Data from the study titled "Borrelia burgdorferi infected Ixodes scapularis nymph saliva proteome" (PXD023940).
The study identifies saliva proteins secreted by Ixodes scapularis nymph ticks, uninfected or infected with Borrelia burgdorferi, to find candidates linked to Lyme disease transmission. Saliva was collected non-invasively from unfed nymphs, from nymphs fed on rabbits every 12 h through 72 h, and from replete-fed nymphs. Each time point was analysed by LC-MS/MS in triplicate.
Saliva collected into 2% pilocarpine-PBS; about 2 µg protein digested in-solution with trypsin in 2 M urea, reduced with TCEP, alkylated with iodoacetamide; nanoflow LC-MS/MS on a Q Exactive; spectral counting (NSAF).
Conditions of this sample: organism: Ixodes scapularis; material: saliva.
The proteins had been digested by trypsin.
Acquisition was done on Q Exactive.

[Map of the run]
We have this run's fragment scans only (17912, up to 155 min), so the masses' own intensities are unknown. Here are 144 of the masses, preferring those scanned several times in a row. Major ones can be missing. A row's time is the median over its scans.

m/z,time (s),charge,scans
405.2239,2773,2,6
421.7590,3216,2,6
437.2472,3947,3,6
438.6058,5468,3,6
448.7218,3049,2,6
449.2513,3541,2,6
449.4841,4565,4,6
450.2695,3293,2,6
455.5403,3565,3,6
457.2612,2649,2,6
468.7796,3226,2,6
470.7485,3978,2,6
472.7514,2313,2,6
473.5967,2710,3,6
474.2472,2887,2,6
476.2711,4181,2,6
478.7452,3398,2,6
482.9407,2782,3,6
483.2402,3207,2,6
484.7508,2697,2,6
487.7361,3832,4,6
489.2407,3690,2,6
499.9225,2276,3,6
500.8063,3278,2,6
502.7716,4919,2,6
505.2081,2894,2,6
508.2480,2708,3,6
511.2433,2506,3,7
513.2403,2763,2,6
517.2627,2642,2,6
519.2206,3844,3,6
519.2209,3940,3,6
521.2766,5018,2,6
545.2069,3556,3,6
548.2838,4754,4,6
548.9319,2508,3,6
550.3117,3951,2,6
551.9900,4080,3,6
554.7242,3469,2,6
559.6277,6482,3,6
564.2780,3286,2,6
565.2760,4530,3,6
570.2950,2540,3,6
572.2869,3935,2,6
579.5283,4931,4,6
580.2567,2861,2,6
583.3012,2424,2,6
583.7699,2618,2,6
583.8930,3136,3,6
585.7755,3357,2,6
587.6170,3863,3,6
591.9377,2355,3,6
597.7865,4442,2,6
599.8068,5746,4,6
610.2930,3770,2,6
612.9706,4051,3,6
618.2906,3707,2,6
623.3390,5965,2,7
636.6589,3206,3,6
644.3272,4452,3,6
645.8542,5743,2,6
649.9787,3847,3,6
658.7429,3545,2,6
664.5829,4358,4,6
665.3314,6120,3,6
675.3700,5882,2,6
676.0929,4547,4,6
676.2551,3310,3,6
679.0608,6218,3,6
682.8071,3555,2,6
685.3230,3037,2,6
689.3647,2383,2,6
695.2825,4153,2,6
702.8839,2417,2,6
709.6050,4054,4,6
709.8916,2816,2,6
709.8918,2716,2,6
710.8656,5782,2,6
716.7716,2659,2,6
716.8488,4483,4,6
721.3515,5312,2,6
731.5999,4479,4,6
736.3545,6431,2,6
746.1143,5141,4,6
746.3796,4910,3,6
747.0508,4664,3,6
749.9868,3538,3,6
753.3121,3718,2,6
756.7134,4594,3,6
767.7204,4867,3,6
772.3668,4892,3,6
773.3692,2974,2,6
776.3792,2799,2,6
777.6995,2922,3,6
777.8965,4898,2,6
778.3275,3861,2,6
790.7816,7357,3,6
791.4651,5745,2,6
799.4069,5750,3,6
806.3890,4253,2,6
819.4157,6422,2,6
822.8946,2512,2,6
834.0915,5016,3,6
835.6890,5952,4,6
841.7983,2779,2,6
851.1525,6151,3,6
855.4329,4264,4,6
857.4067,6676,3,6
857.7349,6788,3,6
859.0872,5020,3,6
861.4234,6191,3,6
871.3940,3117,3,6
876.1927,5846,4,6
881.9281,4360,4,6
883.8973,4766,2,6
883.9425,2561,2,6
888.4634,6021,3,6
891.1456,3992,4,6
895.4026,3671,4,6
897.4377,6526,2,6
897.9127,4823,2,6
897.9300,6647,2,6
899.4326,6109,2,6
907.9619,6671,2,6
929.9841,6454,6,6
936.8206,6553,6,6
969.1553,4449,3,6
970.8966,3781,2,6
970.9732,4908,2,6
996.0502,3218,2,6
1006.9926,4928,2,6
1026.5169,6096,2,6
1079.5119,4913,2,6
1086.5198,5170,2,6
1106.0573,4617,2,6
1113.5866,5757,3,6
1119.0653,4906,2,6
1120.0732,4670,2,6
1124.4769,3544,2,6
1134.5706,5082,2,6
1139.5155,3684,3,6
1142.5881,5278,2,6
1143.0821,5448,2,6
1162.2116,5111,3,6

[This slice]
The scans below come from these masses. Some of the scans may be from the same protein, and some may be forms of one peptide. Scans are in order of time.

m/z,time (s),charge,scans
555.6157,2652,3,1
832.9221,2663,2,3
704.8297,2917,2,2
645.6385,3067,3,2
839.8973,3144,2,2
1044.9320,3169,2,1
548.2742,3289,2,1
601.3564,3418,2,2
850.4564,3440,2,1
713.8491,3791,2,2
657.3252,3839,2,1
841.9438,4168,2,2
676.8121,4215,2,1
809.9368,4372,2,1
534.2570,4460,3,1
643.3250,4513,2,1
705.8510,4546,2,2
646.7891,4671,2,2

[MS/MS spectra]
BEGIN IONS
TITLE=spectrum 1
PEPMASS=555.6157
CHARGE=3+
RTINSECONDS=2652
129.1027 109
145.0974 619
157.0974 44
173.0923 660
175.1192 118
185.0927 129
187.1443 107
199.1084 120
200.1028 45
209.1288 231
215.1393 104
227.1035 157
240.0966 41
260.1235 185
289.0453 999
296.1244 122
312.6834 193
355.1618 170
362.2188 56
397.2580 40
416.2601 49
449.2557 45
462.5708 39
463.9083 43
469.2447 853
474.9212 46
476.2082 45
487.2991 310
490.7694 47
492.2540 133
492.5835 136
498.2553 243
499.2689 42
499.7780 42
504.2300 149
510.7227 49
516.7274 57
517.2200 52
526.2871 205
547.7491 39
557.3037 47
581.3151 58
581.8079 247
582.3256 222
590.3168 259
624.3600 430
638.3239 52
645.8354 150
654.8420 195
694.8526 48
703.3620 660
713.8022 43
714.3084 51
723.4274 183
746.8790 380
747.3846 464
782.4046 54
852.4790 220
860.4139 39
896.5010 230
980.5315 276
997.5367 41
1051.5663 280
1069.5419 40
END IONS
Proposed peptide: TASPEQAQEVHAQLR (confidence 99%)
Annotation:
m/z 175.1192: y1
m/z 416.2601: y3
m/z 487.2991: y4
m/z 624.3600: y5
m/z 312.6834: y5++
m/z 723.4274: y6
m/z 362.2188: y6++
m/z 852.4790: y7
m/z 980.5315: y8
m/z 490.7694: y8++
m/z 1051.5663: y9
m/z 526.2871: y9++
m/z 590.3168: y10++
m/z 654.8420: y11++
m/z 703.3620: y12++
m/z 469.2447: y12+++
m/z 746.8790: y13++
m/z 498.2553: y13+++
m/z 782.4046: y14++
m/z 173.0923: b2
m/z 260.1235: b3
m/z 581.3151: y10-H2O++
m/z 581.8079: y10-NH3++
m/z 645.8354: y11-H2O++
m/z 694.8526: y12-NH3++
m/z 145.0974: a2
m/z 157.0974: internal-SP-CO
m/z 185.0927: internal-SP
m/z 199.1084: internal-PE-CO
m/z 200.1028: internal-QA
m/z 227.1035: internal-PE
m/z 355.1618: internal-PEQ
m/z 747.3846: y13++ 13C

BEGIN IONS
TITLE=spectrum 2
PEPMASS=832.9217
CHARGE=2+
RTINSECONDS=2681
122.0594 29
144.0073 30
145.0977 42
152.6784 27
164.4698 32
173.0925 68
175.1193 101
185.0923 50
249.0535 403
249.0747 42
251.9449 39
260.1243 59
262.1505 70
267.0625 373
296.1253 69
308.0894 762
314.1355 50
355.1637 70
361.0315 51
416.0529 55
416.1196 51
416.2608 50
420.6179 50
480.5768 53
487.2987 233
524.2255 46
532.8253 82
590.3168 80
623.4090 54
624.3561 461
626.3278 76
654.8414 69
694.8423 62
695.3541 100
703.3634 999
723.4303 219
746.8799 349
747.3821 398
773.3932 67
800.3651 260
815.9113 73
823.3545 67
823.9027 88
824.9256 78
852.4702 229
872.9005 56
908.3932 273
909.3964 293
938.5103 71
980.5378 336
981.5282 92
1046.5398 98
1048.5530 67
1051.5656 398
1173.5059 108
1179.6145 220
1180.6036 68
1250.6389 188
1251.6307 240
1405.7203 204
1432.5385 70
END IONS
Same neutral mass as scan 1, at another charge and at about the same time. Recurring here: that scan's y6, y7, y8, y9, y10++, y11++, y12++ and y13++.
Proposed peptide: TASPEQAQEVHAQLR (confidence 99%)
Annotation:
m/z 175.1193: y1
m/z 416.2608: y3
m/z 487.2987: y4
m/z 624.3561: y5
m/z 723.4303: y6
m/z 852.4702: y7
m/z 980.5378: y8
m/z 1051.5656: y9
m/z 1179.6145: y10
m/z 590.3168: y10++
m/z 654.8414: y11++
m/z 1405.7203: y12
m/z 703.3634: y12++
m/z 746.8799: y13++
m/z 173.0925: b2
m/z 260.1243: b3
m/z 773.3932: y14-H2O++
m/z 145.0977: a2
m/z 185.0923: internal-SP
m/z 296.1253: internal-SPE-H2O
m/z 314.1355: internal-SPE
m/z 355.1637: internal-PEQ
m/z 747.3821: y13++ 13C

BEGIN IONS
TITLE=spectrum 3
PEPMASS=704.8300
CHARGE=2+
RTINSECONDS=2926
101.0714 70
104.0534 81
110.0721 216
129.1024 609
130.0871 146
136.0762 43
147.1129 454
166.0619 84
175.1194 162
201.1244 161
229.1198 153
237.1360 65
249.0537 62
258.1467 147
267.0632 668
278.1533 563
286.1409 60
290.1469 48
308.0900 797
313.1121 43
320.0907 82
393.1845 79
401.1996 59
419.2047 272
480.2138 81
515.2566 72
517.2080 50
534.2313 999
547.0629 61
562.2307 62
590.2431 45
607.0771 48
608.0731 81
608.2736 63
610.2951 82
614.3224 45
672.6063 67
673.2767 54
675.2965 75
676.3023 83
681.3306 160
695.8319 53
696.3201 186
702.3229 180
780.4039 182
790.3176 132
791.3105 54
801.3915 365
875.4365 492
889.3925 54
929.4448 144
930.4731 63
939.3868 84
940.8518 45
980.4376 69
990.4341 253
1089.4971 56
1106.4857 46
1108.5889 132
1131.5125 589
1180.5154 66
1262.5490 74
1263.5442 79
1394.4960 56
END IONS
Proposed peptide: RFDDPAVQSDMK (confidence 99%)
Annotation:
m/z 147.1129: y1
m/z 278.1533: y2
m/z 393.1845: y3
m/z 480.2138: y4
m/z 608.2736: y5
m/z 875.4365: y8
m/z 419.2047: b3
m/z 534.2313: b4
m/z 702.3229: b6
m/z 801.3915: b7
m/z 401.1996: b7++
m/z 929.4448: b8
m/z 1131.5125: b10
m/z 1262.5490: b11
m/z 129.1024: y1-H2O
m/z 130.0871: y1-NH3
m/z 517.2080: b4-NH3
m/z 695.8319: p-H2O++
m/z 696.3201: p-NH3++
m/z 101.0714: imm. Q
m/z 104.0534: imm. M
m/z 1263.5442: b11 13C

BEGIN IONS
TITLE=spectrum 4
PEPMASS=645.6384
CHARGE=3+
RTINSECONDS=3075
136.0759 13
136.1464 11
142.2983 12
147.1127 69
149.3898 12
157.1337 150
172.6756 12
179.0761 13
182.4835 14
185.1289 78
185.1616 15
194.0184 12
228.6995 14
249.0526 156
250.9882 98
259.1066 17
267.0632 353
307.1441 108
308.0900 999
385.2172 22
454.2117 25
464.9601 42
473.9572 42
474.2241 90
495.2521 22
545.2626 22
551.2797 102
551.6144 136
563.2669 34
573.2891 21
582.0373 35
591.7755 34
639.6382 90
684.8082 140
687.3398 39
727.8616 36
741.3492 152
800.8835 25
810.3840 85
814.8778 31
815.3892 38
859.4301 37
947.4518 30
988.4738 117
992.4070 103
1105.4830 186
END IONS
Proposed peptide: RLDSTNATEHGGELFC[+57.0215]K (confidence 99%)
Annotation:
m/z 147.1127: y1
m/z 307.1441: y2
m/z 454.2117: y3
m/z 810.3840: y7
m/z 947.4518: y8
m/z 474.2241: y8++
m/z 385.2172: b3
m/z 573.2891: b5
m/z 687.3398: b6
m/z 859.4301: b8
m/z 988.4738: b9
m/z 563.2669: b10++
m/z 591.7755: b11++
m/z 684.8082: b13++
m/z 741.3492: b14++
m/z 814.8778: b15++
m/z 639.6382: p-H2O+++

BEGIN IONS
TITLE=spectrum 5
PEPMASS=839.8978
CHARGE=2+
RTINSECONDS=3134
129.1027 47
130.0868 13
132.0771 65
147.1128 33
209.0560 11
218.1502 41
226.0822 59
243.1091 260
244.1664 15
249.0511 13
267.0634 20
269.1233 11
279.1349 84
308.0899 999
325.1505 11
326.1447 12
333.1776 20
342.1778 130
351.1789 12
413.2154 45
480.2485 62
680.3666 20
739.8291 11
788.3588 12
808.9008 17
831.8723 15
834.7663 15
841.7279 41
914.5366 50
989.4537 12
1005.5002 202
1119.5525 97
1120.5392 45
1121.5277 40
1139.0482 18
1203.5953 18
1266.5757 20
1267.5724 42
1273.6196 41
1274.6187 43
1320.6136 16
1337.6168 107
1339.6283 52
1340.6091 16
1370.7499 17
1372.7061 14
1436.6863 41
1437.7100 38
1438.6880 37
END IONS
Proposed peptide: NQVAM[+15.9949]NPNNTVFDAK (confidence 99%)
Annotation:
m/z 147.1128: y1
m/z 218.1502: y2
m/z 333.1776: y3
m/z 480.2485: y4
m/z 680.3666: y6
m/z 1005.5002: y9
m/z 1119.5525: y10
m/z 1266.5757: y11
m/z 1337.6168: y12
m/z 1436.6863: y13
m/z 243.1091: b2
m/z 342.1778: b3
m/z 413.2154: b4
m/z 129.1027: y1-H2O
m/z 130.0868: y1-NH3
m/z 1273.6196: y12-CH4SO
m/z 226.0822: b2-NH3
m/z 325.1505: b3-NH3
m/z 326.1447: internal-NPN
m/z 1274.6187: y12-CH4SO 13C

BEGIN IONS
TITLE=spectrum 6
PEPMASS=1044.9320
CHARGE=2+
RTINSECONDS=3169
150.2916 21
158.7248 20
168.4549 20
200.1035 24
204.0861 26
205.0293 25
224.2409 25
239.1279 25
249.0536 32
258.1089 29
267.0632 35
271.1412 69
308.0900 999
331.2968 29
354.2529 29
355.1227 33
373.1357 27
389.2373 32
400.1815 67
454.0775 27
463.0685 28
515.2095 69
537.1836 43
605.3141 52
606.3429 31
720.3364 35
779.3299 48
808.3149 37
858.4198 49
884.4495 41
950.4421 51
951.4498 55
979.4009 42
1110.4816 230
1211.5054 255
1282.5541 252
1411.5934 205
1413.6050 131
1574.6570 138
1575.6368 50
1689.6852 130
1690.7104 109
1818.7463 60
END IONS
Proposed peptide: AAQEDYEATC[+57.0215]TEDTDLEK (confidence 99%)
Annotation:
m/z 389.2373: y3
m/z 605.3141: y5
m/z 720.3364: y6
m/z 950.4421: y8
m/z 1110.4816: y9
m/z 1211.5054: y10
m/z 1282.5541: y11
m/z 1411.5934: y12
m/z 1574.6570: y13
m/z 1689.6852: y14
m/z 1818.7463: y15
m/z 271.1412: b3
m/z 400.1815: b4
m/z 515.2095: b5
m/z 979.4009: b9
m/z 779.3299: y13-NH3++
m/z 200.1035: internal-AQ
m/z 258.1089: internal-QE
m/z 355.1227: internal-QED-H2O
m/z 373.1357: internal-QED
m/z 537.1836: internal-EDYE
m/z 951.4498: y8 13C

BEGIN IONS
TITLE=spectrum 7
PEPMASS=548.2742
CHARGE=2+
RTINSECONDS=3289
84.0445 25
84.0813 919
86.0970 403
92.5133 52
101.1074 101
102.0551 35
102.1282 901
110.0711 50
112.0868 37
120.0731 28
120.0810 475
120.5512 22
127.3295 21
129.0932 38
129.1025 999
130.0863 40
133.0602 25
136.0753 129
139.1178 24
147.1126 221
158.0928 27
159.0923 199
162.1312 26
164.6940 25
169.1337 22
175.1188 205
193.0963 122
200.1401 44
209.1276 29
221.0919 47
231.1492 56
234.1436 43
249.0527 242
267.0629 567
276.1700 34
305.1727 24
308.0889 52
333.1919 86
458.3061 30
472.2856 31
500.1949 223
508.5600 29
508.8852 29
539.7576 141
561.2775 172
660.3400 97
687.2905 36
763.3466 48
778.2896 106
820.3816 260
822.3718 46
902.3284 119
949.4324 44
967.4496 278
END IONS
Proposed peptide: KFC[+57.0215]VGGNWK (confidence 99%)
Annotation:
m/z 147.1126: y1
m/z 333.1919: y2
m/z 561.2775: y5
m/z 660.3400: y6
m/z 820.3816: y7
m/z 967.4496: y8
m/z 276.1700: b2
m/z 949.4324: b8
m/z 129.1025: y1-H2O
m/z 130.0863: y1-NH3
m/z 101.1074: a1
m/z 539.7576: p-NH3++
m/z 84.0813: imm. K-NH3
m/z 120.0810: imm. F
m/z 159.0923: imm. W

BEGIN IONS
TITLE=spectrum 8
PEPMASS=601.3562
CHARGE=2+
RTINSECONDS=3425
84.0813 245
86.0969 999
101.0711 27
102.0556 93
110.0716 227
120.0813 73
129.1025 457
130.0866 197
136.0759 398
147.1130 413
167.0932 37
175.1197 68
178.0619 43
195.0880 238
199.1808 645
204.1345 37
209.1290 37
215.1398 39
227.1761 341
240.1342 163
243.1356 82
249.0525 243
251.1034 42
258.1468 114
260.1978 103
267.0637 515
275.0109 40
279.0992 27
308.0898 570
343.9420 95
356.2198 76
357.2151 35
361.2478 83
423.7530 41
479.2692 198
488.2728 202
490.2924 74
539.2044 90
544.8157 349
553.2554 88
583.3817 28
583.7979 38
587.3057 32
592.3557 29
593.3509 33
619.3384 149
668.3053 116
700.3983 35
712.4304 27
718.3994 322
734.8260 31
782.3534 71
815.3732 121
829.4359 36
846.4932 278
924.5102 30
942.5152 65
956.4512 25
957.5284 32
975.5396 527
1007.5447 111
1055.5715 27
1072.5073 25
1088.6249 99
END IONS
Proposed peptide: ILEKVEETIK (confidence 99%)
Annotation:
m/z 147.1130: y1
m/z 260.1978: y2
m/z 361.2478: y3
m/z 490.2924: y4
m/z 619.3384: y5
m/z 718.3994: y6
m/z 846.4932: y7
m/z 423.7530: y7++
m/z 975.5396: y8
m/z 488.2728: y8++
m/z 1088.6249: y9
m/z 544.8157: y9++
m/z 227.1761: b2
m/z 356.2198: b3
m/z 583.3817: b5
m/z 712.4304: b6
m/z 942.5152: b8
m/z 129.1025: y1-H2O
m/z 130.0866: y1-NH3
m/z 700.3983: y6-H2O
m/z 957.5284: y8-H2O
m/z 479.2692: y8-H2O++
m/z 924.5102: b8-H2O
m/z 199.1808: a2
m/z 592.3557: p-H2O++
m/z 215.1398: internal-TI
m/z 240.1342: internal-EK-H2O
m/z 243.1356: internal-LE
m/z 258.1468: internal-EK
m/z 357.2151: internal-EKV
m/z 84.0813: imm. K-NH3
m/z 86.0969: imm. L/I
m/z 102.0556: imm. E

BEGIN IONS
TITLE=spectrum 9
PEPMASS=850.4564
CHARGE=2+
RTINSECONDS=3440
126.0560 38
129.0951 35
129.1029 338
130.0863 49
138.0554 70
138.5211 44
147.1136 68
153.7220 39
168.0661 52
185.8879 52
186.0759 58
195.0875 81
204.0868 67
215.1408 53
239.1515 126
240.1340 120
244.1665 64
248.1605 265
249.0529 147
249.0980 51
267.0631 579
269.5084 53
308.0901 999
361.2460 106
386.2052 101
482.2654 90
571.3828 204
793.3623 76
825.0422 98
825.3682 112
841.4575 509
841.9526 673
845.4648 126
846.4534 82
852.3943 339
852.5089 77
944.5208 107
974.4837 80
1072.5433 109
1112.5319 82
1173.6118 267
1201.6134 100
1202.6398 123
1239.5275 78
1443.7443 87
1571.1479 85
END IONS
Proposed peptide: QKELEQVC[+57.0215]NPIITK (confidence 99%)
Annotation:
m/z 147.1136: y1
m/z 248.1605: y2
m/z 361.2460: y3
m/z 571.3828: y5
m/z 845.4648: y7
m/z 944.5208: y8
m/z 1201.6134: y10
m/z 1443.7443: y12
m/z 386.2052: b3
m/z 129.1029: y1-H2O
m/z 130.0863: y1-NH3
m/z 239.1515: b2-H2O
m/z 240.1340: b2-NH3
m/z 482.2654: b4-NH3
m/z 841.4575: p-H2O++
m/z 841.9526: p-NH3++

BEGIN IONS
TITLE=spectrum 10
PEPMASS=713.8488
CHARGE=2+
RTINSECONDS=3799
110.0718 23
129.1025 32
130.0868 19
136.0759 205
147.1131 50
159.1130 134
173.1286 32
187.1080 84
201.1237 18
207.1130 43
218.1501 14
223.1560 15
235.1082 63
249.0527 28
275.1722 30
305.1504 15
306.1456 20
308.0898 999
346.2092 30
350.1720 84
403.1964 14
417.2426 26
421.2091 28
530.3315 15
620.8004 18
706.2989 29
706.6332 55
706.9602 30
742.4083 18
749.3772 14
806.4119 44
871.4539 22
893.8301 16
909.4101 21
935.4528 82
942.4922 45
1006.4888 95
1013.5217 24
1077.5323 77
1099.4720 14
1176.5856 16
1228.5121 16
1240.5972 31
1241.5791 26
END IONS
Proposed peptide: SVYAAEEM[+15.9949]LAAGAK (confidence 99%)
Annotation:
m/z 147.1131: y1
m/z 218.1501: y2
m/z 275.1722: y3
m/z 346.2092: y4
m/z 417.2426: y5
m/z 530.3315: y6
m/z 806.4119: y8
m/z 935.4528: y9
m/z 1006.4888: y10
m/z 1077.5323: y11
m/z 1240.5972: y12
m/z 620.8004: y12++
m/z 187.1080: b2
m/z 350.1720: b3
m/z 421.2091: b4
m/z 129.1025: y1-H2O
m/z 130.0868: y1-NH3
m/z 201.1237: y2-NH3
m/z 742.4083: y8-CH4SO
m/z 871.4539: y9-CH4SO
m/z 942.4922: y10-CH4SO
m/z 1176.5856: y12-CH4SO
m/z 403.1964: b4-H2O
m/z 159.1130: a2
m/z 207.1130: internal-YA-CO
m/z 235.1082: internal-YA
m/z 306.1456: internal-YAA
m/z 136.0759: imm. Y

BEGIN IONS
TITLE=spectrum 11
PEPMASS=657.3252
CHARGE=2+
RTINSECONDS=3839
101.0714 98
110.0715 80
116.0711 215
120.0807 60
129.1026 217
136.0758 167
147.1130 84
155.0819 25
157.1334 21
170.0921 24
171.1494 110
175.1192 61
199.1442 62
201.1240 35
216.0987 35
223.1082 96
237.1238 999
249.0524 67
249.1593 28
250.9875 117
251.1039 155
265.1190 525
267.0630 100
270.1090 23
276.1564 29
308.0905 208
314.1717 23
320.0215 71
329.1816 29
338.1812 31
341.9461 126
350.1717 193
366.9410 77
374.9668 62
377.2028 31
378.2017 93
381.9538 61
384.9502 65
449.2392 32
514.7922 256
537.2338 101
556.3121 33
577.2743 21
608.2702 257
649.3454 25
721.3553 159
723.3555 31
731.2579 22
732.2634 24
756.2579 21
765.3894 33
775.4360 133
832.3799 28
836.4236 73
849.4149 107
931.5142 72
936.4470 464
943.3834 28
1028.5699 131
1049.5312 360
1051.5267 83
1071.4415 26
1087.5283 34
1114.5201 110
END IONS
Proposed peptide: TYLSQIAC[+57.0215]TEK (confidence 99%)
Annotation:
m/z 147.1130: y1
m/z 276.1564: y2
m/z 377.2028: y3
m/z 537.2338: y4
m/z 608.2702: y5
m/z 721.3553: y6
m/z 849.4149: y7
m/z 936.4470: y8
m/z 1049.5312: y9
m/z 265.1190: b2
m/z 378.2017: b3
m/z 129.1026: y1-H2O
m/z 237.1238: a2
m/z 201.1240: internal-LS
m/z 216.0987: internal-SQ
m/z 329.1816: internal-LSQ
m/z 101.0714: imm. Q
m/z 136.0758: imm. Y

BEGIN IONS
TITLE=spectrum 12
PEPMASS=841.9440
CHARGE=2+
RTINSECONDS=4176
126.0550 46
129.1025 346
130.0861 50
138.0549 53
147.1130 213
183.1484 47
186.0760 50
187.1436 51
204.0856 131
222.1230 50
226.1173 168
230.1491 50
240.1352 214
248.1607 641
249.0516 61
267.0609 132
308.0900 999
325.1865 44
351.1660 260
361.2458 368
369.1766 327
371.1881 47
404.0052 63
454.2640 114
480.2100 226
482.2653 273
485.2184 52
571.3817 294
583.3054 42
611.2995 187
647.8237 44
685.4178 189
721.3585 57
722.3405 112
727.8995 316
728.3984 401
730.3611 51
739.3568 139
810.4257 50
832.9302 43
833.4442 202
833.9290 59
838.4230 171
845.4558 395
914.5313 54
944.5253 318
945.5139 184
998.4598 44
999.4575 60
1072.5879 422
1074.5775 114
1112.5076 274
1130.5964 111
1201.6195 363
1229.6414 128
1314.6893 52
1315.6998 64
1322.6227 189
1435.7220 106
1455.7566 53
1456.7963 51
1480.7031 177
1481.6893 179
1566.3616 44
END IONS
Against scan 9, this peptide measures about 17.02 Da lighter. Recurring here: that scan's y1, y2, y3, y5, y7, y8 and y10. Shifted by that mass: scan 9's b3 to 369.1766.
Proposed peptide: [-17.0265]-QKELEQVC[+57.0215]NPIITK (confidence 99%)
Annotation:
m/z 147.1130: y1
m/z 248.1607: y2
m/z 361.2458: y3
m/z 571.3817: y5
m/z 685.4178: y6
m/z 845.4558: y7
m/z 944.5253: y8
m/z 1072.5879: y9
m/z 1201.6195: y10
m/z 1314.6893: y11
m/z 240.1352: b2
m/z 369.1766: b3
m/z 482.2653: b4
m/z 611.2995: b5
m/z 739.3568: b6
m/z 838.4230: b7
m/z 998.4598: b8
m/z 1112.5076: b9
m/z 1322.6227: b11
m/z 1435.7220: b12
m/z 129.1025: y1-H2O
m/z 130.0861: y1-NH3
m/z 230.1491: y2-H2O
m/z 222.1230: b2-H2O
m/z 351.1660: b3-H2O
m/z 721.3585: b6-H2O
m/z 722.3405: b6-NH3
m/z 454.2640: a4
m/z 583.3054: a5
m/z 832.9302: p-H2O++
m/z 833.4442: p-NH3++
m/z 325.1865: internal-NPI
m/z 485.2184: internal-C[+57.0215]NPI
m/z 1315.6998: y11 13C

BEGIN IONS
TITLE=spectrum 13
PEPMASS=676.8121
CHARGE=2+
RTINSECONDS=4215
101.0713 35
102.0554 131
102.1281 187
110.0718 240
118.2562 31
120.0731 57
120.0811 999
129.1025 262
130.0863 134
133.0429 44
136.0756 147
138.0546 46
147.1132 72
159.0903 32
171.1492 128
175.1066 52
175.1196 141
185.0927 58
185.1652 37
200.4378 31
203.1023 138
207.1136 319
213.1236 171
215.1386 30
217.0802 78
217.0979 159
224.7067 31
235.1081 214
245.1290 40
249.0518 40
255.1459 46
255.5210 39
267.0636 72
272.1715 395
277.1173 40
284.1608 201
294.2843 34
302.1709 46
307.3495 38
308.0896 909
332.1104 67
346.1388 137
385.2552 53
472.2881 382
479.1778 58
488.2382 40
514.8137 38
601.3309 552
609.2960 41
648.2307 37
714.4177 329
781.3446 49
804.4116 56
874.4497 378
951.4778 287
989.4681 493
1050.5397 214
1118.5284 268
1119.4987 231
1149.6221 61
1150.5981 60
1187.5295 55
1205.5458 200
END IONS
Proposed peptide: FSEDC[+57.0215]LESLPR (confidence 99%)
Annotation:
m/z 175.1196: y1
m/z 272.1715: y2
m/z 385.2552: y3
m/z 472.2881: y4
m/z 601.3309: y5
m/z 714.4177: y6
m/z 874.4497: y7
m/z 989.4681: y8
m/z 1118.5284: y9
m/z 1205.5458: y10
m/z 235.1081: b2
m/z 479.1778: b4
m/z 255.1459: y2-NH3
m/z 1187.5295: y10-H2O
m/z 217.0979: b2-H2O
m/z 346.1388: b3-H2O
m/z 207.1136: a2
m/z 217.0802: internal-SE
m/z 332.1104: internal-SED
m/z 102.0554: imm. E
m/z 120.0811: imm. F
m/z 133.0429: imm. C(cam)

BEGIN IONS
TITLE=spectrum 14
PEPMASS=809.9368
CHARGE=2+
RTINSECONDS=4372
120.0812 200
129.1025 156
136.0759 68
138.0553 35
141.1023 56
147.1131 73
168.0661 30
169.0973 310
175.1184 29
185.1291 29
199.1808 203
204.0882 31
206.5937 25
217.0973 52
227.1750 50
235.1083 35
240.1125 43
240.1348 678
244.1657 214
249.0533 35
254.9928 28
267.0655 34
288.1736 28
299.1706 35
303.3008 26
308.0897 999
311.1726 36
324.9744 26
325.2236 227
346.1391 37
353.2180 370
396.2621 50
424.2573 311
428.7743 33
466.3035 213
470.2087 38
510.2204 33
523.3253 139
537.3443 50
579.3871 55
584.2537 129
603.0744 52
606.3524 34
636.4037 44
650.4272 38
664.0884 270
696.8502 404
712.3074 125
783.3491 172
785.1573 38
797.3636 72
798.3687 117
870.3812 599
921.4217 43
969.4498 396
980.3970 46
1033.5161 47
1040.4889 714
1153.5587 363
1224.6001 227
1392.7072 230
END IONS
Proposed peptide: ILPAAIAVSAQNC[+57.0215]YK (confidence 99%)
Annotation:
m/z 147.1131: y1
m/z 470.2087: y3
m/z 584.2537: y4
m/z 712.3074: y5
m/z 783.3491: y6
m/z 870.3812: y7
m/z 969.4498: y8
m/z 1040.4889: y9
m/z 1153.5587: y10
m/z 1224.6001: y11
m/z 1392.7072: y13
m/z 696.8502: y13++
m/z 227.1750: b2
m/z 466.3035: b5
m/z 579.3871: b6
m/z 650.4272: b7
m/z 129.1025: y1-H2O
m/z 199.1808: a2
m/z 141.1023: internal-PA-CO
m/z 169.0973: internal-PA
m/z 185.1291: internal-AI
m/z 240.1348: internal-PAA
m/z 353.2180: internal-LPAA
m/z 424.2573: internal-PAAIA
m/z 523.3253: internal-PAAIAV
m/z 136.0759: imm. Y

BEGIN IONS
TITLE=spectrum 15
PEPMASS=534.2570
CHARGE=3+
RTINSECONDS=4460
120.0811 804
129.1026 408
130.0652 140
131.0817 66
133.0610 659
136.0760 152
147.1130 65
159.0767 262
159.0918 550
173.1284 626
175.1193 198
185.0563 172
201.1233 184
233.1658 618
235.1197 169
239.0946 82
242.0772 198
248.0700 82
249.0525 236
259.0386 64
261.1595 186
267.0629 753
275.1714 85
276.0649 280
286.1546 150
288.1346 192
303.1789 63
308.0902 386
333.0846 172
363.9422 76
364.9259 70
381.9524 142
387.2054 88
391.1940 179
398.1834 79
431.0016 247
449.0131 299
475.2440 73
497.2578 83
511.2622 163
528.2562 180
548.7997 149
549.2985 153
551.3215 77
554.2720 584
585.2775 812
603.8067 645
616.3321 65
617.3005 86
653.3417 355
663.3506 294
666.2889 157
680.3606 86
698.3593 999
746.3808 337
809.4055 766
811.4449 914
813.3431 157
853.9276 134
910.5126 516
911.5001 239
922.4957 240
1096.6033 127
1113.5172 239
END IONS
Proposed peptide: DC[+57.0215]GATWVILGHSER (confidence 99%)
Annotation:
m/z 175.1193: y1
m/z 391.1940: y3
m/z 528.2562: y4
m/z 585.2775: y5
m/z 698.3593: y6
m/z 811.4449: y7
m/z 910.5126: y8
m/z 1096.6033: y9
m/z 548.7997: y9++
m/z 663.3506: y12++
m/z 276.0649: b2
m/z 333.0846: b3
m/z 286.1546: y2-H2O
m/z 248.0700: a2
m/z 387.2054: internal-TWV
m/z 159.0918: imm. W
m/z 549.2985: y9++ 13C

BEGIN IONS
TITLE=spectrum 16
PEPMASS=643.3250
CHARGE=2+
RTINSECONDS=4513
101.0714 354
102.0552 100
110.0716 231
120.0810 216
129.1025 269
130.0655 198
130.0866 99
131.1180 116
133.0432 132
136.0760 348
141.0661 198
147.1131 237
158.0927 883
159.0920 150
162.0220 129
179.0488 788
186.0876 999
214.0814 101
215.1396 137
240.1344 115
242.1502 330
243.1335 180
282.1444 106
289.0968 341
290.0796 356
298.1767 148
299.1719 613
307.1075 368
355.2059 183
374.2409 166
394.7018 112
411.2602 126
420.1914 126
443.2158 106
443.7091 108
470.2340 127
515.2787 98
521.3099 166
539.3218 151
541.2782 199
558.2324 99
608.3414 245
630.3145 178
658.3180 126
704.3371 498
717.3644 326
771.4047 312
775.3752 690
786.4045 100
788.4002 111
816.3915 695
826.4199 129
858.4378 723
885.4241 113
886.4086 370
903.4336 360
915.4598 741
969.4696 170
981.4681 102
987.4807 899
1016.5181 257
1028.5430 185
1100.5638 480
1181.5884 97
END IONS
Proposed peptide: NALESYSFNIK (confidence 99%)
Annotation:
m/z 147.1131: y1
m/z 374.2409: y3
m/z 521.3099: y4
m/z 608.3414: y5
m/z 771.4047: y6
m/z 858.4378: y7
m/z 987.4807: y8
m/z 1100.5638: y9
m/z 186.0876: b2
m/z 299.1719: b3
m/z 129.1025: y1-H2O
m/z 130.0866: y1-NH3
m/z 969.4696: y8-H2O
m/z 282.1444: b3-NH3
m/z 158.0927: a2
m/z 102.0552: imm. E
m/z 120.0810: imm. F
m/z 136.0760: imm. Y

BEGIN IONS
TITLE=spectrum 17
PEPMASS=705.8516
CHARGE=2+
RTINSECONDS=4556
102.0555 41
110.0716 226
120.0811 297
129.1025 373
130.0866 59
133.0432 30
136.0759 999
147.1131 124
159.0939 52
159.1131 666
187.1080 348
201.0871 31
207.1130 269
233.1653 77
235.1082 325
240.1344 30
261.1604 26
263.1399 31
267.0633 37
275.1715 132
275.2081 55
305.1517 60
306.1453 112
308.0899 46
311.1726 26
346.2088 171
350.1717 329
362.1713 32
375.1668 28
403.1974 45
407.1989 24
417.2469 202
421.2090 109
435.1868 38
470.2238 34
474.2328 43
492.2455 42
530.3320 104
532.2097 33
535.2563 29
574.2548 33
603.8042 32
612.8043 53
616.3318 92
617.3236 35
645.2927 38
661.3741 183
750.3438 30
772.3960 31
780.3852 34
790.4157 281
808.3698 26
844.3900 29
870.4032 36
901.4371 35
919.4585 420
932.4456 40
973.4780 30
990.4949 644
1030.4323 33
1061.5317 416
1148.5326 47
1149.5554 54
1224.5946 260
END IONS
Compared with scan 10, this peptide measures about 15.99 Da lighter. The peaks in common include that scan's b2, b3, b4, y1, y3, y4, y5 and y6. Shifted by that mass: scan 10's y8 to 790.4157, y9 to 919.4585, y10 to 990.4949, y11 to 1061.5317, y12 to 1224.5946.
Proposed peptide: SVYAAEEMLAAGAK (confidence 99%)
Annotation:
m/z 147.1131: y1
m/z 275.1715: y3
m/z 346.2088: y4
m/z 417.2469: y5
m/z 530.3320: y6
m/z 661.3741: y7
m/z 790.4157: y8
m/z 919.4585: y9
m/z 990.4949: y10
m/z 1061.5317: y11
m/z 1224.5946: y12
m/z 612.8043: y12++
m/z 187.1080: b2
m/z 350.1717: b3
m/z 421.2090: b4
m/z 492.2455: b5
m/z 129.1025: y1-H2O
m/z 130.0866: y1-NH3
m/z 403.1974: b4-H2O
m/z 474.2328: b5-H2O
m/z 159.1131: a2
m/z 201.0871: internal-AE
m/z 207.1130: internal-YA-CO
m/z 235.1082: internal-YA
m/z 263.1399: internal-VY
m/z 306.1453: internal-YAA
m/z 435.1868: internal-YAAE
m/z 102.0555: imm. E
m/z 136.0759: imm. Y

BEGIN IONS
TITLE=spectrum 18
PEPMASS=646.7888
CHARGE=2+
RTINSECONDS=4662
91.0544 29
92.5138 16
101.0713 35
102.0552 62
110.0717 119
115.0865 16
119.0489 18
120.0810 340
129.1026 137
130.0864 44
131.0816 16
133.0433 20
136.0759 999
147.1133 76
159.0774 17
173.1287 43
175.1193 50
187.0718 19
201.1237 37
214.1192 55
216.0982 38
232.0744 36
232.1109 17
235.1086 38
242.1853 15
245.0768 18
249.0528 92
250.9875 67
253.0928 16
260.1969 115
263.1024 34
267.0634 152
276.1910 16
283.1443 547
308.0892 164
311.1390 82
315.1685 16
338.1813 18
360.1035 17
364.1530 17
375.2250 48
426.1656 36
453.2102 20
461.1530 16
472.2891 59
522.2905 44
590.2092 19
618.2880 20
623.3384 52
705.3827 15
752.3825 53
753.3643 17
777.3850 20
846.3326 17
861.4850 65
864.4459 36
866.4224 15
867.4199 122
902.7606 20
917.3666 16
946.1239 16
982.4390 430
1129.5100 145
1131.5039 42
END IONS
Proposed peptide: YFDDETFDLK (confidence 99%)
Annotation:
m/z 147.1133: y1
m/z 260.1969: y2
m/z 375.2250: y3
m/z 522.2905: y4
m/z 623.3384: y5
m/z 752.3825: y6
m/z 867.4199: y7
m/z 982.4390: y8
m/z 1129.5100: y9
m/z 311.1390: b2
m/z 426.1656: b3
m/z 129.1026: y1-H2O
m/z 130.0864: y1-NH3
m/z 242.1853: y2-H2O
m/z 283.1443: a2
m/z 235.1086: internal-FD-CO
m/z 245.0768: internal-DE
m/z 263.1024: internal-FD
m/z 360.1035: internal-DDE
m/z 364.1530: internal-TFD
m/z 461.1530: internal-DDET
m/z 102.0552: imm. E
m/z 120.0810: imm. F
m/z 136.0759: imm. Y

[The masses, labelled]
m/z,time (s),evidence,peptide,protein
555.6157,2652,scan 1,TASPEQAQEVHAQLR,Triosephosphate isomerase (A0A4D5S3E7)
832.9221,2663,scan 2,TASPEQAQEVHAQLR,Triosephosphate isomerase (A0A4D5S3E7)
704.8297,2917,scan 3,RFDDPAVQSDMK,Heat shock 70 kDa protein cognate 4 (B7PAR6)
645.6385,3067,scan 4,RLDSTNATEHGGELFC[+57.0215]K,"Muscle LIM protein isoform A isoform, putative (B7PFU3)"
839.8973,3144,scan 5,NQVAM[+15.9949]NPNNTVFDAK,Heat shock 70 kDa protein cognate 4 (B7PAR6)
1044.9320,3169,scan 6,AAQEDYEATC[+57.0215]TEDTDLEK,"Secreted protein, putative (B7QH79)"
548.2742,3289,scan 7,KFC[+57.0215]VGGNWK,Triosephosphate isomerase (A0A4D5S3E7)
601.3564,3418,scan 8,ILEKVEETIK,Heat shock 70 kDa protein cognate 4 (B7PAR6)
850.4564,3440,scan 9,QKELEQVC[+57.0215]NPIITK,Heat shock 70 kDa protein cognate 4 (B7PAR6)
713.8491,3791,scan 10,SVYAAEEM[+15.9949]LAAGAK,"Muscle LIM protein isoform A isoform, putative (B7PFU3)"
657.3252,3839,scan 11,TYLSQIAC[+57.0215]TEK,"Secreted protein, putative (B7QH79)"
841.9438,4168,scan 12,[-17.0265]-QKELEQVC[+57.0215]NPIITK,Heat shock 70 kDa protein cognate 4 (B7PAR6)
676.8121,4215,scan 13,FSEDC[+57.0215]LESLPR,"Secreted protein, putative (B7QH79)"
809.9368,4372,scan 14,ILPAAIAVSAQNC[+57.0215]YK,Triosephosphate isomerase (A0A4D5S3E7)
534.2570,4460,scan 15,DC[+57.0215]GATWVILGHSER,Triosephosphate isomerase (A0A4D5S3E7)
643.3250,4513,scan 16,NALESYSFNIK,Heat shock 70 kDa protein cognate 4 (B7PAR6)
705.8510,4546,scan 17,SVYAAEEMLAAGAK,"Muscle LIM protein isoform A isoform, putative (B7PFU3)"
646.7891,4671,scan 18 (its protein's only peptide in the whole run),YFDDETFDLK,Peptidyl-prolyl cis-trans isomerase (B7PD56) (rests on one peptide)

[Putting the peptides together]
- Scans 1, 2, 7, 14 and 15: 4 peptides of Triosephosphate isomerase (A0A4D5S3E7). These scans cover residues 79-87, 128-142, 159-172 and 249-263 of its 322 residues.
- Scans 3, 5, 8, 9, 12 and 16: 5 peptides of Heat shock 70 kDa protein cognate 4 (8027107, B7PAR6). These scans cover residues 57-71, 77-88, 540-550, 570-579 and 596-609 of its 648 residues.
- Scans 4, 10 and 17: 2 peptides of Muscle LIM protein isoform A isoform, putative (8052043, B7PFU3). These scans cover residues 17-30 and 44-60 of its 106 residues.
- Scans 6, 11 and 13: 3 peptides of Secreted protein, putative (8041209, B7QH79). These scans cover residues 63-84 and 93-110 of its 242 residues.